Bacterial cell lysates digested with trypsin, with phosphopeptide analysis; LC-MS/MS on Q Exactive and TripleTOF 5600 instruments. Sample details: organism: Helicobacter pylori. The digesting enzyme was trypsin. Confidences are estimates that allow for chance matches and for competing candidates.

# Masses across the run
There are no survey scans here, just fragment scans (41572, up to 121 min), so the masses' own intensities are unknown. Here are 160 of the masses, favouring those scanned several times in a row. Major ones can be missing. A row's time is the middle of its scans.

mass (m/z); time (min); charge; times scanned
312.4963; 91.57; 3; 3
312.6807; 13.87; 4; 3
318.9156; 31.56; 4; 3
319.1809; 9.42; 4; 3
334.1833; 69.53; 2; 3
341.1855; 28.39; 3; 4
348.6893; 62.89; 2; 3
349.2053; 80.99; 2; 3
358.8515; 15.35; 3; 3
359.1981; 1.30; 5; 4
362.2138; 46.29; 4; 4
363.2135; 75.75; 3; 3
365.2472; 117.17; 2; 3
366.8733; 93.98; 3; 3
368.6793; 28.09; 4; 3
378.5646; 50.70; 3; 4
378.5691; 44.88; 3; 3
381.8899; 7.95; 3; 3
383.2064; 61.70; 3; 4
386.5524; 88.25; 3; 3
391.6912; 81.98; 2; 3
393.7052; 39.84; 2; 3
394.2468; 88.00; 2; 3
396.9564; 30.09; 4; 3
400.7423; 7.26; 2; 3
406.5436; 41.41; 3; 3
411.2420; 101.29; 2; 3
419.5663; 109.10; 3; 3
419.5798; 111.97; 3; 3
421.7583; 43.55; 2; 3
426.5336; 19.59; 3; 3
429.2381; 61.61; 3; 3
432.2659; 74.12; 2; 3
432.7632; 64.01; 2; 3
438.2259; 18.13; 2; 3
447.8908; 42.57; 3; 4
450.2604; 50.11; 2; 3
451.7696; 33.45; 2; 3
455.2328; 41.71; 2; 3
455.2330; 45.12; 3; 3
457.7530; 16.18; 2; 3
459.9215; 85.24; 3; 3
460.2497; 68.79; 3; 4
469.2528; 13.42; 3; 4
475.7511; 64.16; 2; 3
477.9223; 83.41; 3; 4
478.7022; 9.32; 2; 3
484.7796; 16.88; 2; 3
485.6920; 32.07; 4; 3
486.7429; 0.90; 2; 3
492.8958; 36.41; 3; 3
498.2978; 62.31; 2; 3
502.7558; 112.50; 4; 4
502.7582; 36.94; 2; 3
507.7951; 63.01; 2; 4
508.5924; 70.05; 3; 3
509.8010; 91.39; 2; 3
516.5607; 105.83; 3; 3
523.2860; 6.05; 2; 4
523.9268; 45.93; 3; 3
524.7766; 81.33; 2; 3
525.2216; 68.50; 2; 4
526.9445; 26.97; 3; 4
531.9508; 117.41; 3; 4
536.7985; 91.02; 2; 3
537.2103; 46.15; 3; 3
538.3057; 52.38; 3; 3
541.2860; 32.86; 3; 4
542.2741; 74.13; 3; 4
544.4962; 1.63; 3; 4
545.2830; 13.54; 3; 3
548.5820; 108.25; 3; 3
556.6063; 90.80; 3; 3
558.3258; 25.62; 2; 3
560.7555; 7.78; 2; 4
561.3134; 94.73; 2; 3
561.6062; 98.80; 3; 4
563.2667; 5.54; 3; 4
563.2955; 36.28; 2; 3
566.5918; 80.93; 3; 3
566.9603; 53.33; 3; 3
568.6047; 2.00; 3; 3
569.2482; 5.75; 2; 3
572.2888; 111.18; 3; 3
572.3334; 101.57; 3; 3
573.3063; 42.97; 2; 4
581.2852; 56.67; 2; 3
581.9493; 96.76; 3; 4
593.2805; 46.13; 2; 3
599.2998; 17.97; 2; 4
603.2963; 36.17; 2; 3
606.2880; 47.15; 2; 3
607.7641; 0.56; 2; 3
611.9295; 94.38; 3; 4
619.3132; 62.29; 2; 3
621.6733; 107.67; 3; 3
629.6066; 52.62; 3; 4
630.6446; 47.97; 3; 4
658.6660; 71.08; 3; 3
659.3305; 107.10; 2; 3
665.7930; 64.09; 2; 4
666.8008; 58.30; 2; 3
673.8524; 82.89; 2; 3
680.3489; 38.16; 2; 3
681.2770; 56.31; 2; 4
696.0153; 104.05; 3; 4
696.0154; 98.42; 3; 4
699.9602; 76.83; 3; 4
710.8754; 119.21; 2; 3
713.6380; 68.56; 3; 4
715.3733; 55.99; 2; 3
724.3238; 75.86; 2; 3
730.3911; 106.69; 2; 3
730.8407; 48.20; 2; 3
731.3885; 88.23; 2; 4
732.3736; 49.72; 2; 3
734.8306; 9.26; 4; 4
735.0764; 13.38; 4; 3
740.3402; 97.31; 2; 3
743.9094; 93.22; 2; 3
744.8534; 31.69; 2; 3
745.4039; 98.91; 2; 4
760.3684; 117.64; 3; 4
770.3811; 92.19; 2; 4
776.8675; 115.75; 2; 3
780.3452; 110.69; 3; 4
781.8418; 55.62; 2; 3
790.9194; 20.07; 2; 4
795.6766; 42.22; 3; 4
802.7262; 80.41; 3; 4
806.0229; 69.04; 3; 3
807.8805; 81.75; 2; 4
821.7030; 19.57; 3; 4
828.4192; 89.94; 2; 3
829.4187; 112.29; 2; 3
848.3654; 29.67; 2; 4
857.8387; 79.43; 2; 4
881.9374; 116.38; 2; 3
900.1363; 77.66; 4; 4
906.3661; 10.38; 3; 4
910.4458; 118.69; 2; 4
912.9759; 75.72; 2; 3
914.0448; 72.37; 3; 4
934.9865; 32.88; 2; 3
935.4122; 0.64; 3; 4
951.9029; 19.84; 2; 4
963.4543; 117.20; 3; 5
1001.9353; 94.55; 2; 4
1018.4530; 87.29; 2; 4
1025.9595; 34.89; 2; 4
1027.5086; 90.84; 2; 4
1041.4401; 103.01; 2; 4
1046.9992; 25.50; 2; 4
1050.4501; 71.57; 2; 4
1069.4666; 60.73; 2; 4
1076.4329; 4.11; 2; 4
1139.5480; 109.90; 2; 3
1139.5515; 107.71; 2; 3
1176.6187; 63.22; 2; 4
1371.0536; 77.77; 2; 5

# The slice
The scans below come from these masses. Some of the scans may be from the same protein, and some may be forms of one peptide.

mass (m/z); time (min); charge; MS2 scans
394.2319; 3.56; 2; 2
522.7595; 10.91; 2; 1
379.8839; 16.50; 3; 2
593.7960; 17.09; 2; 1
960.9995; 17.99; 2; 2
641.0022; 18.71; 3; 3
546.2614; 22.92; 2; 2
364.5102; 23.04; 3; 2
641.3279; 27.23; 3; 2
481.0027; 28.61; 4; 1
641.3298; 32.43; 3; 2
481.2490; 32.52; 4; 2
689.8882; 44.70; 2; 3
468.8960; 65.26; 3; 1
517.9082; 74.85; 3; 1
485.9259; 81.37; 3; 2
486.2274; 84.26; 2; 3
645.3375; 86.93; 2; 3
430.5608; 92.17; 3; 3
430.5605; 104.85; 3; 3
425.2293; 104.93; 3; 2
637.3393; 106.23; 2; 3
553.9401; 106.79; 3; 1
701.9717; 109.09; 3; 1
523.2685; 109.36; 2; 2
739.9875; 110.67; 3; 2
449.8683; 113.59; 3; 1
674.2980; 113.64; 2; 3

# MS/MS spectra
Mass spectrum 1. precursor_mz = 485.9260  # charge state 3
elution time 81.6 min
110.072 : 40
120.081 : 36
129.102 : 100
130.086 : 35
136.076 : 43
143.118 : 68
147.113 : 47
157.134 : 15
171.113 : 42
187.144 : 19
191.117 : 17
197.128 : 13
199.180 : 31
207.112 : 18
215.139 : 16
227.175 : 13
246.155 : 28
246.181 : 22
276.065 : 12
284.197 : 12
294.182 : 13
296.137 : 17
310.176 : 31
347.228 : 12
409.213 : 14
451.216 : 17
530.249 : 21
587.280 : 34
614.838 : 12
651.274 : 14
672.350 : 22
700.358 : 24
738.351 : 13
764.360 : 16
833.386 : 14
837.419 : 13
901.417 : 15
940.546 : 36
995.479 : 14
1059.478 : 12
Sequences that fit:
- VALISAHIM[+15.9949]EEAR	0.99
Source protein: Urease subunit alpha (ureA, P14916)
Peak assignments: imm. H = 110.072, a2 = 143.118, b2 = 171.113, y2 = 246.155, b3 = 284.197, internal SAH = 296.137, y7^2+ = 451.216, y9^2+ = 530.249, y5-CH4SO = 587.280, y5 = 651.274, y6-CH4SO = 700.358, y6 = 764.360, y7-CH4SO = 837.419, y7 = 901.417, y9 = 1059.478

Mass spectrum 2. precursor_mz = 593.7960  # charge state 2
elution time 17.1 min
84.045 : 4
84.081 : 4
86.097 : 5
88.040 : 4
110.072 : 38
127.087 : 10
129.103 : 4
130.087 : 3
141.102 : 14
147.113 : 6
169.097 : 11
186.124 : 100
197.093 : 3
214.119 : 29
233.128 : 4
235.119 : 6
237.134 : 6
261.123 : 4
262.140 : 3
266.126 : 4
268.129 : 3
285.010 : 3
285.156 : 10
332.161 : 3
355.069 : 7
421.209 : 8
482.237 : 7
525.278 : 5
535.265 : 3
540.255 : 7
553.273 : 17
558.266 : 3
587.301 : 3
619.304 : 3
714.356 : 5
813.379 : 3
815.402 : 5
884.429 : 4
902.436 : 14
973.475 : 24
Sequences that fit:
- NVASTGVHPYAA	0.99
Source protein: Citrate synthase (gltA, Q9ZN37)
Peak assignments: imm. H = 110.072, a2 = 186.124, b2-NH3 = 197.093, b2 = 214.119, internal PY-CO = 233.128, internal HP = 235.119, internal VH = 237.134, internal PY = 261.123, b3-NH3 = 268.129, b3 = 285.156, internal PYA = 332.161, y4 = 421.209, y5 = 558.266, y7 = 714.356, y8 = 815.402, y9-H2O = 884.429, y9 = 902.436, y10 = 973.475

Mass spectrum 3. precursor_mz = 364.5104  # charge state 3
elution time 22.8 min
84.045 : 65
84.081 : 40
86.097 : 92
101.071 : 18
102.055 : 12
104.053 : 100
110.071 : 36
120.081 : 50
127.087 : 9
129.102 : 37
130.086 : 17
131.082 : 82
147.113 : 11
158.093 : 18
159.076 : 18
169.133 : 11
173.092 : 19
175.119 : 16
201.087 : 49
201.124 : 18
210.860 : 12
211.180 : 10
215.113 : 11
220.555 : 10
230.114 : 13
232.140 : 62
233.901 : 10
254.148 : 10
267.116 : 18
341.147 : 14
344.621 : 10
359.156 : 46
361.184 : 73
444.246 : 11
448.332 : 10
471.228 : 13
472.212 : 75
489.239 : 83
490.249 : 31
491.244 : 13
Sequences that fit:
- SAAELMQEGR	0.99
Source protein: a variant or close relative of Urease subunit alpha (ureA, P14916)
Peak assignments: imm. E-H2O = 84.045, imm. L/I = 86.097, imm. Q = 101.071, imm. E = 102.055, imm. M = 104.053, a2 = 131.082, y1-NH3 = 158.093, b2 = 159.076, internal AE-CO = 173.092, y1 = 175.119, internal AE = 201.087, y2-NH3 = 215.113, b3 = 230.114, y2 = 232.140, b4-H2O = 341.147, b4 = 359.156, y3 = 361.184, y4-H2O = 471.228, y4-NH3 = 472.212, y4 = 489.239

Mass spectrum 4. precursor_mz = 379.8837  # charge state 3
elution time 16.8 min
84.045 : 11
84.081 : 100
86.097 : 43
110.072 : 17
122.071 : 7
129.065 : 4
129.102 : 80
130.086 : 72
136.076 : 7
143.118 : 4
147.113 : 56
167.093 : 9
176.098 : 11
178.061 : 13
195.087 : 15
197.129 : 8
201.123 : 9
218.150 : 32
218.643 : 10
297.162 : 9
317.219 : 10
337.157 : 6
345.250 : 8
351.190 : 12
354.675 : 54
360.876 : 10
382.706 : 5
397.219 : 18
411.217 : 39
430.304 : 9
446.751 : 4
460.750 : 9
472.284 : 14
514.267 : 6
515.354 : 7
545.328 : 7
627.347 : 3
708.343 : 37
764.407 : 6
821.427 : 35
Sequences that fit:
- GHRIEDLVAK	0.99
Source protein: Citrate synthase (gltA, Q9ZN37)
Peak assignments: imm. E-H2O = 84.045, imm. K-NH3 = 84.081, imm. L/I = 86.097, imm. H = 110.072, y1-H2O = 129.102, y1-NH3 = 130.086, y1 = 147.113, a2 = 167.093, b3^2+ = 176.098, b2 = 195.087, y2-NH3 = 201.123, y2 = 218.150, b5^2+ = 297.162, y3 = 317.219, b3 = 351.190, b6^2+ = 354.675, y9^3+ = 360.876, b7^2+ = 411.217, y4 = 430.304, b8^2+ = 460.750, y8^2+ = 472.284, y5 = 545.328, b6 = 708.343, b7 = 821.427

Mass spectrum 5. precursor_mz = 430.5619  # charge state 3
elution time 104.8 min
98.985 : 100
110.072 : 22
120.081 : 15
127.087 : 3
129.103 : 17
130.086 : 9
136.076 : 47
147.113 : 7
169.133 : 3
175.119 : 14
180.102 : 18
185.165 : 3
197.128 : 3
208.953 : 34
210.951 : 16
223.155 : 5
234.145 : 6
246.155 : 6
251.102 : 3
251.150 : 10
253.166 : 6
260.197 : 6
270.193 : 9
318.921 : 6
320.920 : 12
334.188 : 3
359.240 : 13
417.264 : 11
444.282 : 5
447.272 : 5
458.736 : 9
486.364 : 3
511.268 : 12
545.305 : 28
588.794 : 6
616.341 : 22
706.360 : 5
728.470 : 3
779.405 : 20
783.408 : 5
Sequences that fit:
- LM[+15.9949]LHYAGELAR	0.99
Source protein: a variant or close relative of Urease subunit alpha (ureA, P14916)
Peak assignments: imm. H = 110.072, imm. Y = 136.076, y1 = 175.119, b2-CH4SO = 197.128, y2 = 246.155, y3 = 359.240, b4-CH4SO = 447.272, y8^2+ = 458.736, b4 = 511.268, y5 = 545.305, y10^2+ = 588.794, y6 = 616.341, y7 = 779.405

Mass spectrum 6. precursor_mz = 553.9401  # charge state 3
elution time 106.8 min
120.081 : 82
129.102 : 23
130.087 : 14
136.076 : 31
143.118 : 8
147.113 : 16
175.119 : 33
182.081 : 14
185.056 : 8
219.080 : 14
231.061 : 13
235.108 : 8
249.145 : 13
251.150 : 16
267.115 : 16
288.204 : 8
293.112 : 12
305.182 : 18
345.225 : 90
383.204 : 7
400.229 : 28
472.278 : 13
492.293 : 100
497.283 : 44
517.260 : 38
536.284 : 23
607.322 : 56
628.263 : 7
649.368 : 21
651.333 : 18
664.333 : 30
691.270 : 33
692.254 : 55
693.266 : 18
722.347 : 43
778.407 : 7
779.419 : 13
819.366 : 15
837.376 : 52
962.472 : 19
Sequences that fit:
- IHEVGIEAM[+15.9949]FPDGTK	0.99
Source protein: Urease subunit alpha (ureA, P14916)
Peak assignments: imm. F = 120.081, y1-H2O = 129.102, y1-NH3 = 130.087, y1 = 147.113, b2 = 251.150, y3 = 305.182, y5 = 517.260, b5 = 536.284, b6 = 649.368, y6 = 664.333, b7 = 778.407

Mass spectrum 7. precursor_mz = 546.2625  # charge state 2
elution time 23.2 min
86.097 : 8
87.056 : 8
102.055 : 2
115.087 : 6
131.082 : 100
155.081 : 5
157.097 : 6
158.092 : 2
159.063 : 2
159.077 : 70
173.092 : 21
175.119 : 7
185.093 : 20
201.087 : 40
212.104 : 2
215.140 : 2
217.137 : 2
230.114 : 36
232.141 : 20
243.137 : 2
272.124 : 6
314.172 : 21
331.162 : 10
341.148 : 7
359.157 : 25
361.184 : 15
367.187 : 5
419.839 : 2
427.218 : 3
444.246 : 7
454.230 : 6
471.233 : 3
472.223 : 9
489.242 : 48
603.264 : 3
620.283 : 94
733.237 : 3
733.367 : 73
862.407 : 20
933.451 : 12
The same neutral mass as scan 3, in a different charge state and at about the same time. Shared peaks include scan 3's b2, b3, b4, y1, y2, y3 and y4.
Sequences that fit:
- SAAELMQEGR	0.99
Source protein: a variant or close relative of Urease subunit alpha (ureA, P14916)
Peak assignments: imm. L/I = 86.097, imm. E = 102.055, a2 = 131.082, y1-NH3 = 158.092, b2 = 159.077, internal AE-CO = 173.092, y1 = 175.119, internal AE = 201.087, b3-H2O = 212.104, b3 = 230.114, y2 = 232.141, internal AAE = 272.124, internal AEL = 314.172, a4 = 331.162, b4-H2O = 341.148, b4 = 359.157, y3 = 361.184, y6^2+ = 367.187, b5-H2O = 454.230, y4-H2O = 471.233, y4 = 489.242, y5 = 620.283, y6 = 733.367, y7 = 862.407, y8 = 933.451

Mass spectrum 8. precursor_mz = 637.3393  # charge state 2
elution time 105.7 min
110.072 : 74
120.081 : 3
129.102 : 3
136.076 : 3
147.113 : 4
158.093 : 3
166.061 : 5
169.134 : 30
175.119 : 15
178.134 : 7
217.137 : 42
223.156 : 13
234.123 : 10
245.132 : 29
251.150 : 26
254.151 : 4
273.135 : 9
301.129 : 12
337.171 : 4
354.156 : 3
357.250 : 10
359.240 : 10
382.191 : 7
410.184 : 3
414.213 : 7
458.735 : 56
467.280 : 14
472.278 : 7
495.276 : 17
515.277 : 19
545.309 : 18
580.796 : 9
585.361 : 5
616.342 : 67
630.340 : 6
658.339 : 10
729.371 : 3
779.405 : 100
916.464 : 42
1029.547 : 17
Against scan 5, the neutral mass is about 16.00 Da lighter. The peaks in common include scan 5's y1, y3, y5, y6, y7 and y8^2+. Moved by the same mass, divided by the ion's charge: that scan's b4 to 495.276, y10^2+ to 580.796.
Sequences that fit:
- LMLHYAGELAR	0.99
Source protein: a variant or close relative of Urease subunit alpha (ureA, P14916)
Peak assignments: imm. H = 110.072, imm. Y = 136.076, y1-NH3 = 158.093, y1 = 175.119, a2 = 217.137, internal LH-CO = 223.156, b2 = 245.132, internal LH = 251.150, internal HY-CO = 273.135, internal HY = 301.129, y3 = 359.240, internal MLH = 382.191, internal LHY = 414.213, y8^2+ = 458.735, a4 = 467.280, b4 = 495.276, y9^2+ = 515.277, y5 = 545.309, y10^2+ = 580.796, y6 = 616.342, a5 = 630.340, b5 = 658.339, b6 = 729.371, y7 = 779.405, y8 = 916.464, y9 = 1029.547

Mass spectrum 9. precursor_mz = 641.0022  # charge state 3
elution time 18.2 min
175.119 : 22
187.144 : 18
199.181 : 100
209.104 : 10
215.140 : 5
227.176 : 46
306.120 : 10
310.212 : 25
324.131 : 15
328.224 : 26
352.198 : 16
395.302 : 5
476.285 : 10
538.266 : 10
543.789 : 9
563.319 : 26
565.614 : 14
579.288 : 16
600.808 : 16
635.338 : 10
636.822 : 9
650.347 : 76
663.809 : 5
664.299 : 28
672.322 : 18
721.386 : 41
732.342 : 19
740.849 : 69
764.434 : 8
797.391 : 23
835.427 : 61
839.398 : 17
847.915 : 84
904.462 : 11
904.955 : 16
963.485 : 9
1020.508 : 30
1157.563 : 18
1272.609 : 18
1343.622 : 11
Sequences that fit:
- ILTLHADHGQNASSTTVR	0.99
Source protein: Citrate synthase (gltA, Q9ZN37)
Peak assignments: y1 = 175.119, internal LT-CO = 187.144, a2 = 199.181, internal HA = 209.104, internal LT = 215.140, b2 = 227.176, b3-H2O = 310.212, internal HAD = 324.131, b3 = 328.224, internal TLH = 352.198, y4 = 476.285, b10^2+ = 543.789, y5 = 563.319, y16^3+ = 565.614, y11^2+ = 579.288, b11^2+ = 600.808, y6 = 650.347, y13-NH3^2+ = 663.809, y13^2+ = 672.322, y7 = 721.386, y14-NH3^2+ = 732.342, y14^2+ = 740.849, b7 = 764.434, y15^2+ = 797.391, y8 = 835.427, y16-NH3^2+ = 839.398, y16^2+ = 847.915, y17^2+ = 904.462, y9 = 963.485, y10 = 1020.508, y11 = 1157.563, y12 = 1272.609, y13 = 1343.622

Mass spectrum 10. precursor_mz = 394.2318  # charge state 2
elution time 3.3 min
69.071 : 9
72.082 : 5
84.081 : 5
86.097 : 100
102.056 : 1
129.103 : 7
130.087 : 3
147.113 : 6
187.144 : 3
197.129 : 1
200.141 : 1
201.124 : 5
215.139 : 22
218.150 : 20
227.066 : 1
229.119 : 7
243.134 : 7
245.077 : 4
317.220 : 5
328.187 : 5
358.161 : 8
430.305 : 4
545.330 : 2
Against scan 4, this peptide measures about 350.18 Da lighter. Shared peaks include that scan's y1, y2, y3, y4 and y5. Shifted by that mass: that scan's b6 to 358.161 (b3 here).
Sequences that fit:
- IEDLVAK	0.90
- LEDIVAK	0.05
The sequence fits with Ile and with Leu.
Source protein: Citrate synthase (gltA, Q9ZN37)
Peak assignments for the first candidate: imm. V = 72.082, imm. K-NH3 = 84.081, imm. L/I = 86.097, imm. E = 102.056, y1-H2O = 129.103, y1-NH3 = 130.087, y1 = 147.113, y2-H2O = 200.141, y2-NH3 = 201.124, a2 = 215.139, y2 = 218.150, internal ED-H2O = 227.066, internal DL = 229.119, b2 = 243.134, internal ED = 245.077, y3 = 317.220, internal DLV = 328.187, b3 = 358.161, y4 = 430.305, y5 = 545.330

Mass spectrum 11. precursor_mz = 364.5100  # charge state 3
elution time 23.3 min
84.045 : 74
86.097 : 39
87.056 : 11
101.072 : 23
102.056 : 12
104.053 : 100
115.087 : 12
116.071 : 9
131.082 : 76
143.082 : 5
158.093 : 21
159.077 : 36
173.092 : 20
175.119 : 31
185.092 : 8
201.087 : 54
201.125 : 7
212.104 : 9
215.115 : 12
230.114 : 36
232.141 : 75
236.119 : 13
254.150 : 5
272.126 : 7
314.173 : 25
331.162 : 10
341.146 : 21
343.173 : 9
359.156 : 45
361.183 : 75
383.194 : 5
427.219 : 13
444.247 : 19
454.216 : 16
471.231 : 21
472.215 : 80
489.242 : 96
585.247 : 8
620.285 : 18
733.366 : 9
The same precursor as scan 3. Shared peaks include scan 3's b2, b3, b4, y1, y2, y3 and y4.
Sequences that fit:
- SAAELMQEGR	0.99
Source protein: a variant or close relative of Urease subunit alpha (ureA, P14916)
Peak assignments: imm. E-H2O = 84.045, imm. L/I = 86.097, imm. Q = 101.072, imm. E = 102.056, imm. M = 104.053, internal AA-CO = 115.087, a2 = 131.082, internal AA = 143.082, y1-NH3 = 158.093, b2 = 159.077, internal AE-CO = 173.092, y1 = 175.119, internal AE = 201.087, b3-H2O = 212.104, y2-NH3 = 215.115, b3 = 230.114, y2 = 232.141, y4-H2O^2+ = 236.119, internal AAE = 272.126, internal AEL = 314.173, a4 = 331.162, b4-H2O = 341.146, y3-H2O = 343.173, b4 = 359.156, y3 = 361.183, y4-H2O = 471.231, y4-NH3 = 472.215, y4 = 489.242, y5 = 620.285, y6 = 733.366

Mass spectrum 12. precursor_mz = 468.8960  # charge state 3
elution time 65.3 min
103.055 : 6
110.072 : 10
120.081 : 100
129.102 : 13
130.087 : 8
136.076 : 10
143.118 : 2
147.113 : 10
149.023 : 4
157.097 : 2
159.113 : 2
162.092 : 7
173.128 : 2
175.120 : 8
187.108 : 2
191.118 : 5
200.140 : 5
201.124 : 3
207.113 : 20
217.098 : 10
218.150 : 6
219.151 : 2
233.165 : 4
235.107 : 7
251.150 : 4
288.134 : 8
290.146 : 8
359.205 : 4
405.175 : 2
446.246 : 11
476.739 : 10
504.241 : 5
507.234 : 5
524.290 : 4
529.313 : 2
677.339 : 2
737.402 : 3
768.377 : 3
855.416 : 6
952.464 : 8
Sequences that fit:
- FSAFPSNAHPMAK	0.99
Source protein: Citrate synthase (gltA, Q9ZN37)
Peak assignments: imm. H = 110.072, imm. F = 120.081, y1-H2O = 129.102, y1-NH3 = 130.087, y1 = 147.113, y2-H2O = 200.140, y2-NH3 = 201.124, a2 = 207.113, b2-H2O = 217.098, y2 = 218.150, b2 = 235.107, b3-H2O = 288.134, y4 = 446.246, y9^2+ = 476.739, internal PSNAH = 507.234, y7 = 768.377, y8 = 855.416, y9 = 952.464

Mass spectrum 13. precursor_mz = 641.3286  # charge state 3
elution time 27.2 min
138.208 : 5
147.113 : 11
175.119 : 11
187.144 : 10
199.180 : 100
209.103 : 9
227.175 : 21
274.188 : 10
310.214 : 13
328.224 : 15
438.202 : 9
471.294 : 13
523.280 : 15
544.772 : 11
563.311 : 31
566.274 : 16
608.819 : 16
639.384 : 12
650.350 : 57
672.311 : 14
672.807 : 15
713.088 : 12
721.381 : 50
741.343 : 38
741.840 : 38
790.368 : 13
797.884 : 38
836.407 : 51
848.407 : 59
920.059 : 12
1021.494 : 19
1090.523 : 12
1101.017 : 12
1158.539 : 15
Relative to scan 9, this peptide measures about 0.98 Da heavier. Shared peaks include that scan's b2, b3, y1, y5, y6 and y7. Shifted by that mass, divided by the ion's charge: that scan's y8 to 836.407, y10 to 1021.494, y11 to 1158.539, y13^2+ to 672.807, y14^2+ to 741.343.
Sequences that fit:
- ILTLHADHGQN[+0.9840]ASSTTVR	0.98
Source protein: Citrate synthase (gltA, Q9ZN37)
Peak assignments: y1 = 175.119, a2 = 199.180, internal HA = 209.103, b2 = 227.175, y2 = 274.188, b3-H2O = 310.214, b3 = 328.224, y5 = 563.311, y6 = 650.350, y13^2+ = 672.807, y7 = 721.381, y14^2+ = 741.343, y14^2+ 13C = 741.840, y15^2+ = 797.884, y8 = 836.407, y16^2+ = 848.407, y10 = 1021.494, y11 = 1158.539

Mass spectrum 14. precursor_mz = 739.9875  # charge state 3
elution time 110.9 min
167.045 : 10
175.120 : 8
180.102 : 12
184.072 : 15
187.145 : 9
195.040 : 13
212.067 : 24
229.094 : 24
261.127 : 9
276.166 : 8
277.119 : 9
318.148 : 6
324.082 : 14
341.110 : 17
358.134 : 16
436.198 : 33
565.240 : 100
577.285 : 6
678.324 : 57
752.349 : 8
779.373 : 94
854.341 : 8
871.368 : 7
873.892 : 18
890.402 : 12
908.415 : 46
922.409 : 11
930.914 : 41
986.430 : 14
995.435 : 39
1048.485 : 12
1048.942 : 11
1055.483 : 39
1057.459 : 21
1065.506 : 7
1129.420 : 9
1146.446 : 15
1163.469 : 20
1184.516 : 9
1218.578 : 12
Sequences that fit:
- NNENNERYEFETIEC[+57.0215]TR	0.99
Source protein: a variant or close relative of Citrate synthase (gltA, Q9ZN37)
Peak assignments: y1 = 175.120, b2-NH3 = 212.067, b2 = 229.094, y2 = 276.166, internal EF = 277.119, b3-NH3 = 341.110, b3 = 358.134, y3 = 436.198, y4 = 565.240, y5 = 678.324, y11^2+ = 752.349, y6 = 779.373, b7-NH3 = 854.341, b7 = 871.368, y13^2+ = 873.892, y7-H2O = 890.402, y7 = 908.415, y14-NH3^2+ = 922.409, y14^2+ = 930.914, y15-H2O^2+ = 986.430, y15^2+ = 995.435, y8 = 1055.483, b9-NH3 = 1146.446, b9 = 1163.469, y9 = 1184.516

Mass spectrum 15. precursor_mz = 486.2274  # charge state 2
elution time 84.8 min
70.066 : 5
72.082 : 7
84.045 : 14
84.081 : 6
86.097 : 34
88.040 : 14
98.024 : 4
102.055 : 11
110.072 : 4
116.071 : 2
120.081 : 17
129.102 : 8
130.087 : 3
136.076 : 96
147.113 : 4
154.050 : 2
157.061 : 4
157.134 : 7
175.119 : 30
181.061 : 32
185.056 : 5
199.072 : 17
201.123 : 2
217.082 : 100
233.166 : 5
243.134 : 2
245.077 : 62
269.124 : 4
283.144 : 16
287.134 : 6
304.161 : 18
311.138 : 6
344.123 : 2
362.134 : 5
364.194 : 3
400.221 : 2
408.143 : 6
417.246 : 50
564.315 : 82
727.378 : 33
Sequences that fit:
- DEYFIER	0.99
Source protein: Citrate synthase (gltA, Q9ZN37)
Peak assignments: imm. E-H2O = 84.045, imm. L/I = 86.097, a1 = 88.040, imm. E = 102.055, imm. F = 120.081, imm. Y = 136.076, y1 = 175.119, a2 = 217.082, internal IE = 243.134, b2 = 245.077, internal YF-CO = 283.144, y2-NH3 = 287.134, y2 = 304.161, internal YF = 311.138, y5^2+ = 364.194, y3-NH3 = 400.221, b3 = 408.143, y3 = 417.246, y4 = 564.315, y5 = 727.378

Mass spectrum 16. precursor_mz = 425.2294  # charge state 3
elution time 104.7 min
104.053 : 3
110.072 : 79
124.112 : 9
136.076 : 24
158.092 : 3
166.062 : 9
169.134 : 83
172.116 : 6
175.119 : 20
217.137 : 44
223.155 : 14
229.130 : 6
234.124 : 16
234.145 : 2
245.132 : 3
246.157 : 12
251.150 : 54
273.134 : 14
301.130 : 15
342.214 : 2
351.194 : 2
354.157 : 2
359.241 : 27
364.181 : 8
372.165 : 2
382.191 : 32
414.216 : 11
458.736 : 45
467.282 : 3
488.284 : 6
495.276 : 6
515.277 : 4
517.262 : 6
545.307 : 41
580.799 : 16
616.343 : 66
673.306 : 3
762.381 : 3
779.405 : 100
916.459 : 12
Same neutral mass as scan 8, in a different charge state. The peaks in common include scan 8's y3, y5, y6, y7, y8, y8^2+, y9^2+ and y10^2+.
Sequences that fit:
- LMLHYAGELAR	0.99
Source protein: a variant or close relative of Urease subunit alpha (ureA, P14916)
Peak assignments: imm. M = 104.053, imm. H = 110.072, imm. Y = 136.076, y1-NH3 = 158.092, y1 = 175.119, a2 = 217.137, internal LH-CO = 223.155, y2-NH3 = 229.130, b2 = 245.132, y2 = 246.157, internal LH = 251.150, internal HY-CO = 273.134, internal HY = 301.130, y3-NH3 = 342.214, y3 = 359.241, internal HYA = 372.165, internal MLH = 382.191, internal LHY = 414.216, y8^2+ = 458.736, a4 = 467.282, y4 = 488.284, b4 = 495.276, y9^2+ = 515.277, y5 = 545.307, y10^2+ = 580.799, y6 = 616.343, y7-NH3 = 762.381, y7 = 779.405, y8 = 916.459

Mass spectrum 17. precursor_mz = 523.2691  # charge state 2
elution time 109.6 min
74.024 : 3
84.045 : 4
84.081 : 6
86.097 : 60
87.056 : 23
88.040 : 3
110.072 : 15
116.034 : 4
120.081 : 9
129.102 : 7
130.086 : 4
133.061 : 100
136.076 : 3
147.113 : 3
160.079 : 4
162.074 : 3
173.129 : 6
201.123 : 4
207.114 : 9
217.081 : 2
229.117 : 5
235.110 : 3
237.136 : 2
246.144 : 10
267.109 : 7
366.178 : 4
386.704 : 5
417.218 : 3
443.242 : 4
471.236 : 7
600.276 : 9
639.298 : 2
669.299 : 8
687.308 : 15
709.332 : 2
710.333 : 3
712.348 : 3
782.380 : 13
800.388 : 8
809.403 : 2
Sequences that fit:
- SFVHESLLN	0.99
Source protein: Citrate synthase (gltA, Q9ZN37)
Peak assignments: imm. E-H2O = 84.045, imm. L/I = 86.097, imm. N = 87.056, imm. H = 110.072, y1-NH3 = 116.034, imm. F = 120.081, y1 = 133.061, internal SL-CO = 173.129, internal SL = 201.123, a2 = 207.114, internal ES = 217.081, y2-NH3 = 229.117, b2 = 235.110, internal VH = 237.136, y2 = 246.144, internal HE = 267.109, internal VHE = 366.178, a4 = 443.242, b4 = 471.236, b5 = 600.276, b6-H2O = 669.299, b6 = 687.308, b7-H2O = 782.380, b7 = 800.388

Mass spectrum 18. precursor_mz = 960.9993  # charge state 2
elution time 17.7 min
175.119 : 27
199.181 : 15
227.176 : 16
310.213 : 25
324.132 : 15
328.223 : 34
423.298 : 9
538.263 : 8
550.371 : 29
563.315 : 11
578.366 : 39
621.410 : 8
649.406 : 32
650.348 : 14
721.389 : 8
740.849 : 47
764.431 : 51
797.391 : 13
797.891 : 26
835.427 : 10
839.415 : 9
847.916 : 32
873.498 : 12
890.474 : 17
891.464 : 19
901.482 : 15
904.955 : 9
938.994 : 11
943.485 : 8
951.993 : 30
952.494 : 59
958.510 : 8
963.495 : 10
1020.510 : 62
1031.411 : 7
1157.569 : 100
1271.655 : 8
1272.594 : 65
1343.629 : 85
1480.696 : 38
Same neutral mass as scan 9, at another charge and at about the same time. The peaks in common include scan 9's y9, y10, y11, y12, y13, y14^2+, y15^2+ and y16^2+.
Sequences that fit:
- ILTLHADHGQNASSTTVR	0.99
Source protein: Citrate synthase (gltA, Q9ZN37)
Peak assignments: y1 = 175.119, a2 = 199.181, b2 = 227.176, b3-H2O = 310.213, internal HAD = 324.132, b3 = 328.223, b4-H2O = 423.298, a5 = 550.371, y5 = 563.315, b5 = 578.366, a6 = 621.410, b6 = 649.406, y6 = 650.348, y7 = 721.389, y14^2+ = 740.849, b7 = 764.431, y15^2+ = 797.391, y8 = 835.427, y16^2+ = 847.916, a8 = 873.498, b8 = 901.482, parent-H2O^2+ = 951.993, parent-NH3^2+ = 952.494, b9 = 958.510, y9 = 963.495, y10 = 1020.510, y11 = 1157.569, b12 = 1271.655, y12 = 1272.594, y13 = 1343.629, y14 = 1480.696

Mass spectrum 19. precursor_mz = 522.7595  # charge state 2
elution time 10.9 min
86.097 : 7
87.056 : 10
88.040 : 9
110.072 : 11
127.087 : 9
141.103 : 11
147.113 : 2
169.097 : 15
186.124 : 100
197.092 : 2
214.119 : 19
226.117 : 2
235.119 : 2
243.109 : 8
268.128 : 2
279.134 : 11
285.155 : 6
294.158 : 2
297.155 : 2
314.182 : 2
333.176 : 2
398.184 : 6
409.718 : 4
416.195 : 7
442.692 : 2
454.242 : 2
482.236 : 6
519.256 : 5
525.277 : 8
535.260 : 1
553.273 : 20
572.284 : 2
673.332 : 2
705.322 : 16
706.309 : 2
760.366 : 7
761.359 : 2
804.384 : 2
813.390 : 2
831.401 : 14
Compared with scan 2, the neutral mass is about 142.07 Da lighter. Recurring here: that scan's b2 and b3. Moved by the same mass: that scan's y4 to 279.134 (y2 here), y5 to 416.195 (y3 here), y7 to 572.284 (y5 here), y8 to 673.332 (y6 here), y9 to 760.366 (y7 here).
Sequences that fit:
- NVASTGVHPY	0.99
Source protein: Citrate synthase (gltA, Q9ZN37)
Peak assignments: a1 = 87.056, imm. H = 110.072, a2 = 186.124, b2-NH3 = 197.092, b2 = 214.119, internal HP = 235.119, b3-NH3 = 268.128, y2 = 279.134, b3 = 285.155, internal GVH = 294.158, y3-H2O = 398.184, y3 = 416.195, y5 = 572.284, y6 = 673.332, y7 = 760.366, y8-H2O = 813.390, y8 = 831.401

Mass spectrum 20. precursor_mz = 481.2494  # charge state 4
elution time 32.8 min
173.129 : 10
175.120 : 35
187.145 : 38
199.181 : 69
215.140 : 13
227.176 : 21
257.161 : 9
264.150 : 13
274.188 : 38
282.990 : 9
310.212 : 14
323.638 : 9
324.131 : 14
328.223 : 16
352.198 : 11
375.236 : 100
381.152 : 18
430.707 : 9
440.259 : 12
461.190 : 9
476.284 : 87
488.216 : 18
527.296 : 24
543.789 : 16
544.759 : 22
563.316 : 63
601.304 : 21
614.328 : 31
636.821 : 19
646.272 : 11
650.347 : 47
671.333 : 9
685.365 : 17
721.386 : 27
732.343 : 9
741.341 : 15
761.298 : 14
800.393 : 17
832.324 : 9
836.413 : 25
The same neutral mass as scan 13, in a different charge state, but 6 min later. Recurring here: that scan's b3, y1, y2, y5, y6, y7, y8 and y14^2+.
Sequences that fit:
- ILTLHADHGQN[+0.9840]ASSTTVR	0.98
Source protein: Citrate synthase (gltA, Q9ZN37)
Peak assignments: y1 = 175.120, internal LT-CO = 187.145, a2 = 199.181, internal LT = 215.140, b2 = 227.176, y2-NH3 = 257.161, y2 = 274.188, b3-H2O = 310.212, internal HAD = 324.131, b3 = 328.223, internal TLH = 352.198, y3 = 375.236, internal ADHG = 381.152, internal HADH = 461.190, y4 = 476.284, b10^2+ = 543.789, y5 = 563.316, b11^2+ = 601.304, b12^2+ = 636.821, y6 = 650.347, b13-H2O^2+ = 671.333, y7 = 721.386, y14-H2O^2+ = 732.343, y14^2+ = 741.341, y8 = 836.413

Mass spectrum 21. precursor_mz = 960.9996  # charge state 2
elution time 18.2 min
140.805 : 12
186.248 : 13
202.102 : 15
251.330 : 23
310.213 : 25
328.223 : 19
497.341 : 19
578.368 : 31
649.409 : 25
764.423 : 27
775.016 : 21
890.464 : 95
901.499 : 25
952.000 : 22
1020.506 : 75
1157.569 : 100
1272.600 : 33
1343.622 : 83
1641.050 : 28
The same neutral mass as scan 9, at another charge and at about the same time. Shared peaks include that scan's b3, b7, y10, y11, y12 and y13.
Sequences that fit:
- ILTLHADHGQNASSTTVR	0.90
Source protein: Citrate synthase (gltA, Q9ZN37)
Peak assignments: b3-H2O = 310.213, b3 = 328.223, b5 = 578.368, b6 = 649.409, b7 = 764.423, b8 = 901.499, parent-H2O^2+ = 952.000, y10 = 1020.506, y11 = 1157.569, y12 = 1272.600, y13 = 1343.622

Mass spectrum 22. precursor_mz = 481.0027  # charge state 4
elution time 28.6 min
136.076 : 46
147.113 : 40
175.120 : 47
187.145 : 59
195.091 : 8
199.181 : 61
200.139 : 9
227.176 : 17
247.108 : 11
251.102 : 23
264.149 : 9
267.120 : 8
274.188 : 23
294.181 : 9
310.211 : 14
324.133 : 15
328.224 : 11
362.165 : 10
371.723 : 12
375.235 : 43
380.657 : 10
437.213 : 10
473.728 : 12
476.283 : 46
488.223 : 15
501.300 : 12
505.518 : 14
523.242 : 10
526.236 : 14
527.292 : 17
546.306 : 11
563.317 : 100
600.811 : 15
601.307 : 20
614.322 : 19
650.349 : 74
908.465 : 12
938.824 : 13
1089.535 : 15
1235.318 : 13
The same neutral mass as scan 18, at another charge, but 11 min later. Recurring here: scan 18's b2, b3, y1, y5 and y6.
Sequences that fit:
- ILTLHADHGQNASSTTVR	0.99
Source protein: Citrate synthase (gltA, Q9ZN37)
Peak assignments: y1 = 175.120, a2 = 199.181, b2 = 227.176, y2 = 274.188, b3-H2O = 310.211, internal HAD = 324.133, b3 = 328.224, y3 = 375.235, internal LHAD = 437.213, y4 = 476.283, y5 = 563.317, b11^2+ = 600.811, y6 = 650.349

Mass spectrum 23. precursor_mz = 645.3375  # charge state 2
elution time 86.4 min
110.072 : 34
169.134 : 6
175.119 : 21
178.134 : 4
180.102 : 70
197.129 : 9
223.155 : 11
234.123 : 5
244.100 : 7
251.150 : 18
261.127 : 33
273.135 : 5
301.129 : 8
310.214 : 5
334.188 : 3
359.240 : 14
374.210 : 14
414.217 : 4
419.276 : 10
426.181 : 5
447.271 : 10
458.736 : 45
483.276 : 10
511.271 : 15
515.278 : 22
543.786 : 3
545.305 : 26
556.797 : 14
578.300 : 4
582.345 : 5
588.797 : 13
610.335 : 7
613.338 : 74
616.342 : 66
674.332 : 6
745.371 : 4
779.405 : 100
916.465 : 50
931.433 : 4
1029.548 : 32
Same neutral mass as scan 5, at another charge, but 18 min earlier. The peaks in common include that scan's b4, y1, y3, y5, y6, y7, y8^2+ and y10^2+.
Sequences that fit:
- LM[+15.9949]LHYAGELAR	0.99
Source protein: a variant or close relative of Urease subunit alpha (ureA, P14916)
Peak assignments: imm. H = 110.072, y1 = 175.119, b2-CH4SO = 197.129, internal LH-CO = 223.155, internal LH = 251.150, b2 = 261.127, internal HY-CO = 273.135, internal HY = 301.129, b3-CH4SO = 310.214, y3 = 359.240, b3 = 374.210, internal LHY = 414.217, b4-CH4SO = 447.271, y8^2+ = 458.736, a4 = 483.276, b4 = 511.271, y9^2+ = 515.278, y5 = 545.305, y10-CH4SO^2+ = 556.797, y10^2+ = 588.797, b5-CH4SO = 610.335, parent-CH4SO^2+ = 613.338, y6 = 616.342, b5 = 674.332, b6 = 745.371, y7 = 779.405, y8 = 916.465, b8 = 931.433, y9 = 1029.548

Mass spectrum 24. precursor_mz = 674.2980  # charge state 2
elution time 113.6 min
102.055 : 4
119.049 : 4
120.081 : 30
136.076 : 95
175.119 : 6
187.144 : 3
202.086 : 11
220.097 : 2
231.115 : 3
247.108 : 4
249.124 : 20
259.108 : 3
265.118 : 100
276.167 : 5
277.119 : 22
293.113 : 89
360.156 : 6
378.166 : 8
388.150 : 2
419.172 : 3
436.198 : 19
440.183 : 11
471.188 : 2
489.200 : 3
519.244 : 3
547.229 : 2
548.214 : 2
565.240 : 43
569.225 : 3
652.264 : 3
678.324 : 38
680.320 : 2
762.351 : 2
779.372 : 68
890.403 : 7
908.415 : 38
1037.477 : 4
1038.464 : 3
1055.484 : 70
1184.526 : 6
Compared with scan 14, this peptide measures about 870.36 Da lighter. Shared peaks include that scan's y2, y3, y4, y5, y6, y7, y8 and y9. Shifted by that mass: that scan's b9 to 293.113 (b2 here).
Sequences that fit:
- YEFETIEC[+57.0215]TR	0.99
Source protein: Citrate synthase (gltA, Q9ZN37)
Peak assignments: imm. E = 102.055, imm. F = 120.081, imm. Y = 136.076, y1 = 175.119, internal EF-CO = 249.124, internal EF-H2O = 259.108, a2 = 265.118, y2 = 276.167, internal EF = 277.119, b2 = 293.113, internal FET-H2O = 360.156, internal FET = 378.166, y3-NH3 = 419.172, y3 = 436.198, b3 = 440.183, y8-H2O^2+ = 519.244, y4-H2O = 547.229, y4-NH3 = 548.214, y4 = 565.240, b4 = 569.225, b5-H2O = 652.264, y5 = 678.324, y6-NH3 = 762.351, y6 = 779.372, y7-H2O = 890.403, y7 = 908.415, y8-H2O = 1037.477, y8-NH3 = 1038.464, y8 = 1055.484, y9 = 1184.526

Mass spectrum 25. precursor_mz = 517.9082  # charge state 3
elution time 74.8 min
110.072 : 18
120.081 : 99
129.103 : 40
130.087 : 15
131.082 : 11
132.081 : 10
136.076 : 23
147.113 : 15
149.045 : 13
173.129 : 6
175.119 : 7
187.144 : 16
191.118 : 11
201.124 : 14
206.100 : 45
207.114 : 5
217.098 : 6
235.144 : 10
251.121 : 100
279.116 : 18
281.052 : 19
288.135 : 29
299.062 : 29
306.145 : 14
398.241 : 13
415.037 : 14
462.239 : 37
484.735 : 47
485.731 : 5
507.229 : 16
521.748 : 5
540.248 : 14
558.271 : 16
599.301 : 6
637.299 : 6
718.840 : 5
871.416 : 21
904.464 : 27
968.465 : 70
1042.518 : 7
Sequences that fit:
- MFSAFPSNAHPM[+15.9949]AK	0.99
Source protein: Citrate synthase (gltA, Q9ZN37)
Peak assignments: imm. H = 110.072, imm. F = 120.081, y1-H2O = 129.103, y1-NH3 = 130.087, y1 = 147.113, y2-NH3 = 201.124, a2 = 251.121, b2 = 279.116, internal FSA-H2O = 288.135, internal FSA = 306.145, y4-CH4SO = 398.241, y4 = 462.239, y9^2+ = 484.735, internal PSNAH = 507.229, y10^2+ = 558.271, y5 = 599.301, y12^2+ = 637.299, y8 = 871.416, y9-CH4SO = 904.464, y9 = 968.465

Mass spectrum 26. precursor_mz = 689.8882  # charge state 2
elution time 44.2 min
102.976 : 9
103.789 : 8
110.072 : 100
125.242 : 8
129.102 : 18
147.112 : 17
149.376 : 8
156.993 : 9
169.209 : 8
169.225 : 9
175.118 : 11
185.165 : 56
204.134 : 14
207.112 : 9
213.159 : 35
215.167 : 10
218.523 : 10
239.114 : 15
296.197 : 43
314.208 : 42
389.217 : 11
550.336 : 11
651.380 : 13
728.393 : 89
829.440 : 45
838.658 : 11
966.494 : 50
Sequences that fit:
- LVTVHTPIEANGK	0.99
Source protein: Urease subunit alpha (ureA, P14916)
Peak assignments: imm. H = 110.072, y1-H2O = 129.102, y1 = 147.112, a2 = 185.165, y2 = 204.134, b2 = 213.159, internal HT = 239.114, b3-H2O = 296.197, b3 = 314.208, y4 = 389.217, b5 = 550.336, b6 = 651.380, y7 = 728.393, y8 = 829.440, y9 = 966.494

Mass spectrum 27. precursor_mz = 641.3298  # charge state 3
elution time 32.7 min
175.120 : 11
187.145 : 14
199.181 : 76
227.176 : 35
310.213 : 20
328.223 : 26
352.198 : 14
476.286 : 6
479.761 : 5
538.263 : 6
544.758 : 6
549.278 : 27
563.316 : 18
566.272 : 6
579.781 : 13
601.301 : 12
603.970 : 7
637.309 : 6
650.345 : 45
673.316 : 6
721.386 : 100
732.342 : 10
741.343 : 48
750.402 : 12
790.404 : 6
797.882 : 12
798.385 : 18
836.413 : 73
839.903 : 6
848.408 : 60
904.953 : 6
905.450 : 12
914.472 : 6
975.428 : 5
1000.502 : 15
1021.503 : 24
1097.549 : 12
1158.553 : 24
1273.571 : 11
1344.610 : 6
Same neutral mass as scan 20, in a different charge state and at about the same time. Shared peaks include that scan's b11^2+, y1, y4, y5, y6, y7, y8 and y14^2+.
Sequences that fit:
- ILTLHADHGQN[+0.9840]ASSTTVR	0.99
Source protein: Citrate synthase (gltA, Q9ZN37)
Peak assignments: y1 = 175.120, a2 = 199.181, b2 = 227.176, b3-H2O = 310.213, b3 = 328.223, internal TLH = 352.198, y4 = 476.286, b9^2+ = 479.761, y5 = 563.316, y11^2+ = 579.781, b11^2+ = 601.301, y6 = 650.345, y7 = 721.386, y14-H2O^2+ = 732.342, y14^2+ = 741.343, y15^2+ = 797.882, y15^2+ 13C = 798.385, y8 = 836.413, y16-NH3^2+ = 839.903, y16^2+ = 848.408, y17^2+ = 904.953, y17^2+ 13C = 905.450, y10 = 1021.503, y11 = 1158.553, y12 = 1273.571, y13 = 1344.610

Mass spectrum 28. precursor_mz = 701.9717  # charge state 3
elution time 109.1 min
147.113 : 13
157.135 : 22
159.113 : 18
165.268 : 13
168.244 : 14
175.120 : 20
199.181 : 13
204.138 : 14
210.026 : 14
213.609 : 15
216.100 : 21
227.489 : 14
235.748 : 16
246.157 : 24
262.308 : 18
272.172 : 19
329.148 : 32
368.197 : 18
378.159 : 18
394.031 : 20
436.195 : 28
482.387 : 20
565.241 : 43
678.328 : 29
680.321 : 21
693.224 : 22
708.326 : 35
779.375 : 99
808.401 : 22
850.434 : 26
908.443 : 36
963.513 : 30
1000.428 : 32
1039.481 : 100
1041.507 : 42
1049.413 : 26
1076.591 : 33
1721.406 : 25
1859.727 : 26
Relative to scan 14, the neutral mass is about 114.05 Da lighter. Shared peaks include that scan's y1, y3, y4, y5 and y6.
Sequences that fit:
- NENNERYEFETIEC[+57.0215]TR	0.90
Source protein: a variant or close relative of Citrate synthase (gltA, Q9ZN37)
Peak assignments: y1 = 175.120, a2 = 216.100, y3 = 436.195, y4 = 565.241, y5 = 678.328, y6 = 779.375

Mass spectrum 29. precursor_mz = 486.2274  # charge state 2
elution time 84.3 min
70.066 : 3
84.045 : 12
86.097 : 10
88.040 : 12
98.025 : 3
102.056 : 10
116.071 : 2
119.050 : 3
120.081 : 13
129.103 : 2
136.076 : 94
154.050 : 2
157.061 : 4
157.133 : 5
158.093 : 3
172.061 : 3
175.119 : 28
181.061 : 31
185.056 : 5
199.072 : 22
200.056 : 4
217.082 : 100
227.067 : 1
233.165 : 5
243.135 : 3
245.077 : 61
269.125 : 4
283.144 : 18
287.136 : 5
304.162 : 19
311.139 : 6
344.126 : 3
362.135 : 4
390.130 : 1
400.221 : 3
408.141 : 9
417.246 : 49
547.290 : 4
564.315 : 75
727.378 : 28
The same precursor as scan 15. Shared peaks include that scan's b2, b3, y1, y2, y3, y4 and y5.
Sequences that fit:
- DEYFIER	0.99
Source protein: Citrate synthase (gltA, Q9ZN37)
Peak assignments: imm. E-H2O = 84.045, imm. L/I = 86.097, a1 = 88.040, imm. E = 102.056, imm. F = 120.081, imm. Y = 136.076, y1-NH3 = 158.093, y1 = 175.119, a2 = 217.082, b2-H2O = 227.067, internal IE = 243.135, b2 = 245.077, internal YF-CO = 283.144, y2-NH3 = 287.136, y2 = 304.162, internal YF = 311.139, b3-H2O = 390.130, y3-NH3 = 400.221, b3 = 408.141, y3 = 417.246, y4-NH3 = 547.290, y4 = 564.315, y5 = 727.378

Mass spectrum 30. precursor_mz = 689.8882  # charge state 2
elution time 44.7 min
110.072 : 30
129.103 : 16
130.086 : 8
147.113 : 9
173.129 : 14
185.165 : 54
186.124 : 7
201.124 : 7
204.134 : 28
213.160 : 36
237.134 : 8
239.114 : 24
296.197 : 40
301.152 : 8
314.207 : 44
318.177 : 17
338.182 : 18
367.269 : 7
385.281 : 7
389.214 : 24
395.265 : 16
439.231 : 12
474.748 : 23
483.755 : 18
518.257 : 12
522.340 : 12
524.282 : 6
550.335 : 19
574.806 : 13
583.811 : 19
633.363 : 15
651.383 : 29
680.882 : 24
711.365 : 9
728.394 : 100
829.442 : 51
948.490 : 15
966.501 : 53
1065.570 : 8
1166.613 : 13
The same precursor as scan 26. The peaks in common include that scan's b5, b6, y1, y2, y4, y7, y8 and y9.
Sequences that fit:
- LVTVHTPIEANGK	0.99
Source protein: Urease subunit alpha (ureA, P14916)
Peak assignments: imm. H = 110.072, y1-H2O = 129.103, y1-NH3 = 130.086, y1 = 147.113, internal VT-CO = 173.129, a2 = 185.165, y2-H2O = 186.124, internal VT = 201.124, y2 = 204.134, b2 = 213.160, internal VH = 237.134, internal HT = 239.114, b3-H2O = 296.197, y3-NH3 = 301.152, b3 = 314.207, y3 = 318.177, internal TVH = 338.182, y4 = 389.214, b4-H2O = 395.265, internal TVHT = 439.231, y9-H2O^2+ = 474.748, y9^2+ = 483.755, y5 = 518.257, a5 = 522.340, y10-H2O^2+ = 524.282, b5 = 550.335, y11-H2O^2+ = 574.806, y11^2+ = 583.811, b6 = 651.383, parent-H2O^2+ = 680.882, y7-NH3 = 711.365, y7 = 728.394, y8 = 829.442, y9-H2O = 948.490, y9 = 966.501, y10 = 1065.570, y11 = 1166.613

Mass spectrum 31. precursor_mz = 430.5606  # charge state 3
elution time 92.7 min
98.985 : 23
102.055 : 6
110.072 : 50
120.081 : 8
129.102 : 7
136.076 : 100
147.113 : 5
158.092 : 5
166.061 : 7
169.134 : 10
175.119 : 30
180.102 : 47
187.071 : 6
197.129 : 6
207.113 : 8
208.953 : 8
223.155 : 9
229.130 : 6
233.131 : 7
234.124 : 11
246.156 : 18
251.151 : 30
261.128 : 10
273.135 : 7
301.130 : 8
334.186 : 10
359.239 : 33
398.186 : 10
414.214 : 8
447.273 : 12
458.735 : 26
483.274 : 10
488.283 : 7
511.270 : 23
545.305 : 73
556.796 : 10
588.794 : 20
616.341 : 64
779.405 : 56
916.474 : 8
Same neutral mass as scan 23, at another charge, but 6 min later. Shared peaks include scan 23's b4, y1, y3, y5, y6, y7, y8^2+ and y10^2+.
Sequences that fit:
- LM[+15.9949]LHYAGELAR	0.99
Source protein: a variant or close relative of Urease subunit alpha (ureA, P14916)
Peak assignments: imm. E = 102.055, imm. H = 110.072, imm. Y = 136.076, y1-NH3 = 158.092, y1 = 175.119, internal GE = 187.071, b2-CH4SO = 197.129, internal LH-CO = 223.155, y2-NH3 = 229.130, a2 = 233.131, y2 = 246.156, internal LH = 251.151, b2 = 261.128, internal HY-CO = 273.135, internal HY = 301.130, y3 = 359.239, internal M[+15.9949]LH = 398.186, internal LHY = 414.214, b4-CH4SO = 447.273, y8^2+ = 458.735, a4 = 483.274, y4 = 488.283, b4 = 511.270, y5 = 545.305, y10-CH4SO^2+ = 556.796, y10^2+ = 588.794, y6 = 616.341, y7 = 779.405

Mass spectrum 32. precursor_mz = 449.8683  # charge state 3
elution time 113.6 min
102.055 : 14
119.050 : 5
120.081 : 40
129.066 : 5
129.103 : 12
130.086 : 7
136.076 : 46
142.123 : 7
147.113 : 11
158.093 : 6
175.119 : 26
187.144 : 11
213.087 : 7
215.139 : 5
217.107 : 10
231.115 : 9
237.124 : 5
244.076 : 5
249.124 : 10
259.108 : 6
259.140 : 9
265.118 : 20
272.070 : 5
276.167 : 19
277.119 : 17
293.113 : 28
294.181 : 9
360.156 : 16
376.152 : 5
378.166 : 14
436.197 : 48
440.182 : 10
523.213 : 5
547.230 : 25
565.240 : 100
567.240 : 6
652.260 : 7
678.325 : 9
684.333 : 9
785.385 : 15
The same neutral mass as scan 24, at another charge and at about the same time. The peaks in common include scan 24's b2, b3, y1, y2, y3, y4 and y5.
Sequences that fit:
- YEFETIEC[+57.0215]TR	0.99
Source protein: Citrate synthase (gltA, Q9ZN37)
Peak assignments: imm. E = 102.055, imm. F = 120.081, imm. Y = 136.076, y1-NH3 = 158.093, y1 = 175.119, internal TI-CO = 187.144, internal TI = 215.139, internal EF-CO = 249.124, internal EF-H2O = 259.108, y2-NH3 = 259.140, a2 = 265.118, y2 = 276.167, internal EF = 277.119, b2 = 293.113, internal FET-H2O = 360.156, internal FET = 378.166, y3 = 436.197, b3 = 440.182, y4-H2O = 547.230, y4 = 565.240, b5-H2O = 652.260, y5 = 678.325

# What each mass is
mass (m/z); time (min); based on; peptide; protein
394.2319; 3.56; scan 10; IEDLVAK; gltA
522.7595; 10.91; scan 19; NVASTGVHPY; gltA
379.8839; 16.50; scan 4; GHRIEDLVAK; gltA
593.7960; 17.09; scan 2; NVASTGVHPYAA; gltA
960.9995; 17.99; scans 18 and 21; ILTLHADHGQNASSTTVR; gltA
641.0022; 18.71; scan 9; ILTLHADHGQNASSTTVR; gltA
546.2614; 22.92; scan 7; SAAELMQEGR; a variant or close relative of ureA
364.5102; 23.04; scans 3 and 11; SAAELMQEGR; a variant or close relative of ureA
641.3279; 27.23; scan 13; ILTLHADHGQN[+0.9840]ASSTTVR; gltA
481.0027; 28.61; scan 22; ILTLHADHGQNASSTTVR; gltA
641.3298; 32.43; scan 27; ILTLHADHGQN[+0.9840]ASSTTVR; gltA
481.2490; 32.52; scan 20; ILTLHADHGQN[+0.9840]ASSTTVR; gltA
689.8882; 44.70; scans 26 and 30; LVTVHTPIEANGK; ureA
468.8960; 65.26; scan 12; FSAFPSNAHPMAK; gltA
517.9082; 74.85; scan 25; MFSAFPSNAHPM[+15.9949]AK; gltA
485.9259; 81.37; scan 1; VALISAHIM[+15.9949]EEAR; ureA
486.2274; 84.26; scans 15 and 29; DEYFIER; gltA
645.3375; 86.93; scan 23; LM[+15.9949]LHYAGELAR; a variant or close relative of ureA
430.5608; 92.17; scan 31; LM[+15.9949]LHYAGELAR; a variant or close relative of ureA
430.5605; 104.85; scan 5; LM[+15.9949]LHYAGELAR; a variant or close relative of ureA
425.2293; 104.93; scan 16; LMLHYAGELAR; a variant or close relative of ureA
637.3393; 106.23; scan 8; LMLHYAGELAR; a variant or close relative of ureA
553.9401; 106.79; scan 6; IHEVGIEAM[+15.9949]FPDGTK; ureA
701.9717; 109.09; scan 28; NENNERYEFETIEC[+57.0215]TR; a variant or close relative of gltA
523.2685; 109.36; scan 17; SFVHESLLN; gltA
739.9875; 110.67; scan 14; NNENNERYEFETIEC[+57.0215]TR; a variant or close relative of gltA
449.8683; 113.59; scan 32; YEFETIEC[+57.0215]TR; gltA
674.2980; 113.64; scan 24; YEFETIEC[+57.0215]TR; gltA

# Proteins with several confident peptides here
- Scans 1, 3, 5, 6, 7, 8, 11, 16, 23, 26, 30 and 31: 5 peptides of Urease subunit alpha (ureA, P14916) or of its close relatives.
- Scans 2, 4, 9, 10, 12, 13, 14, 15, 17, 18, 19, 20, 21, 22, 24, 25, 27, 28, 29 and 32: 12 peptides of Citrate synthase (gltA, Q9ZN37) or of its close relatives.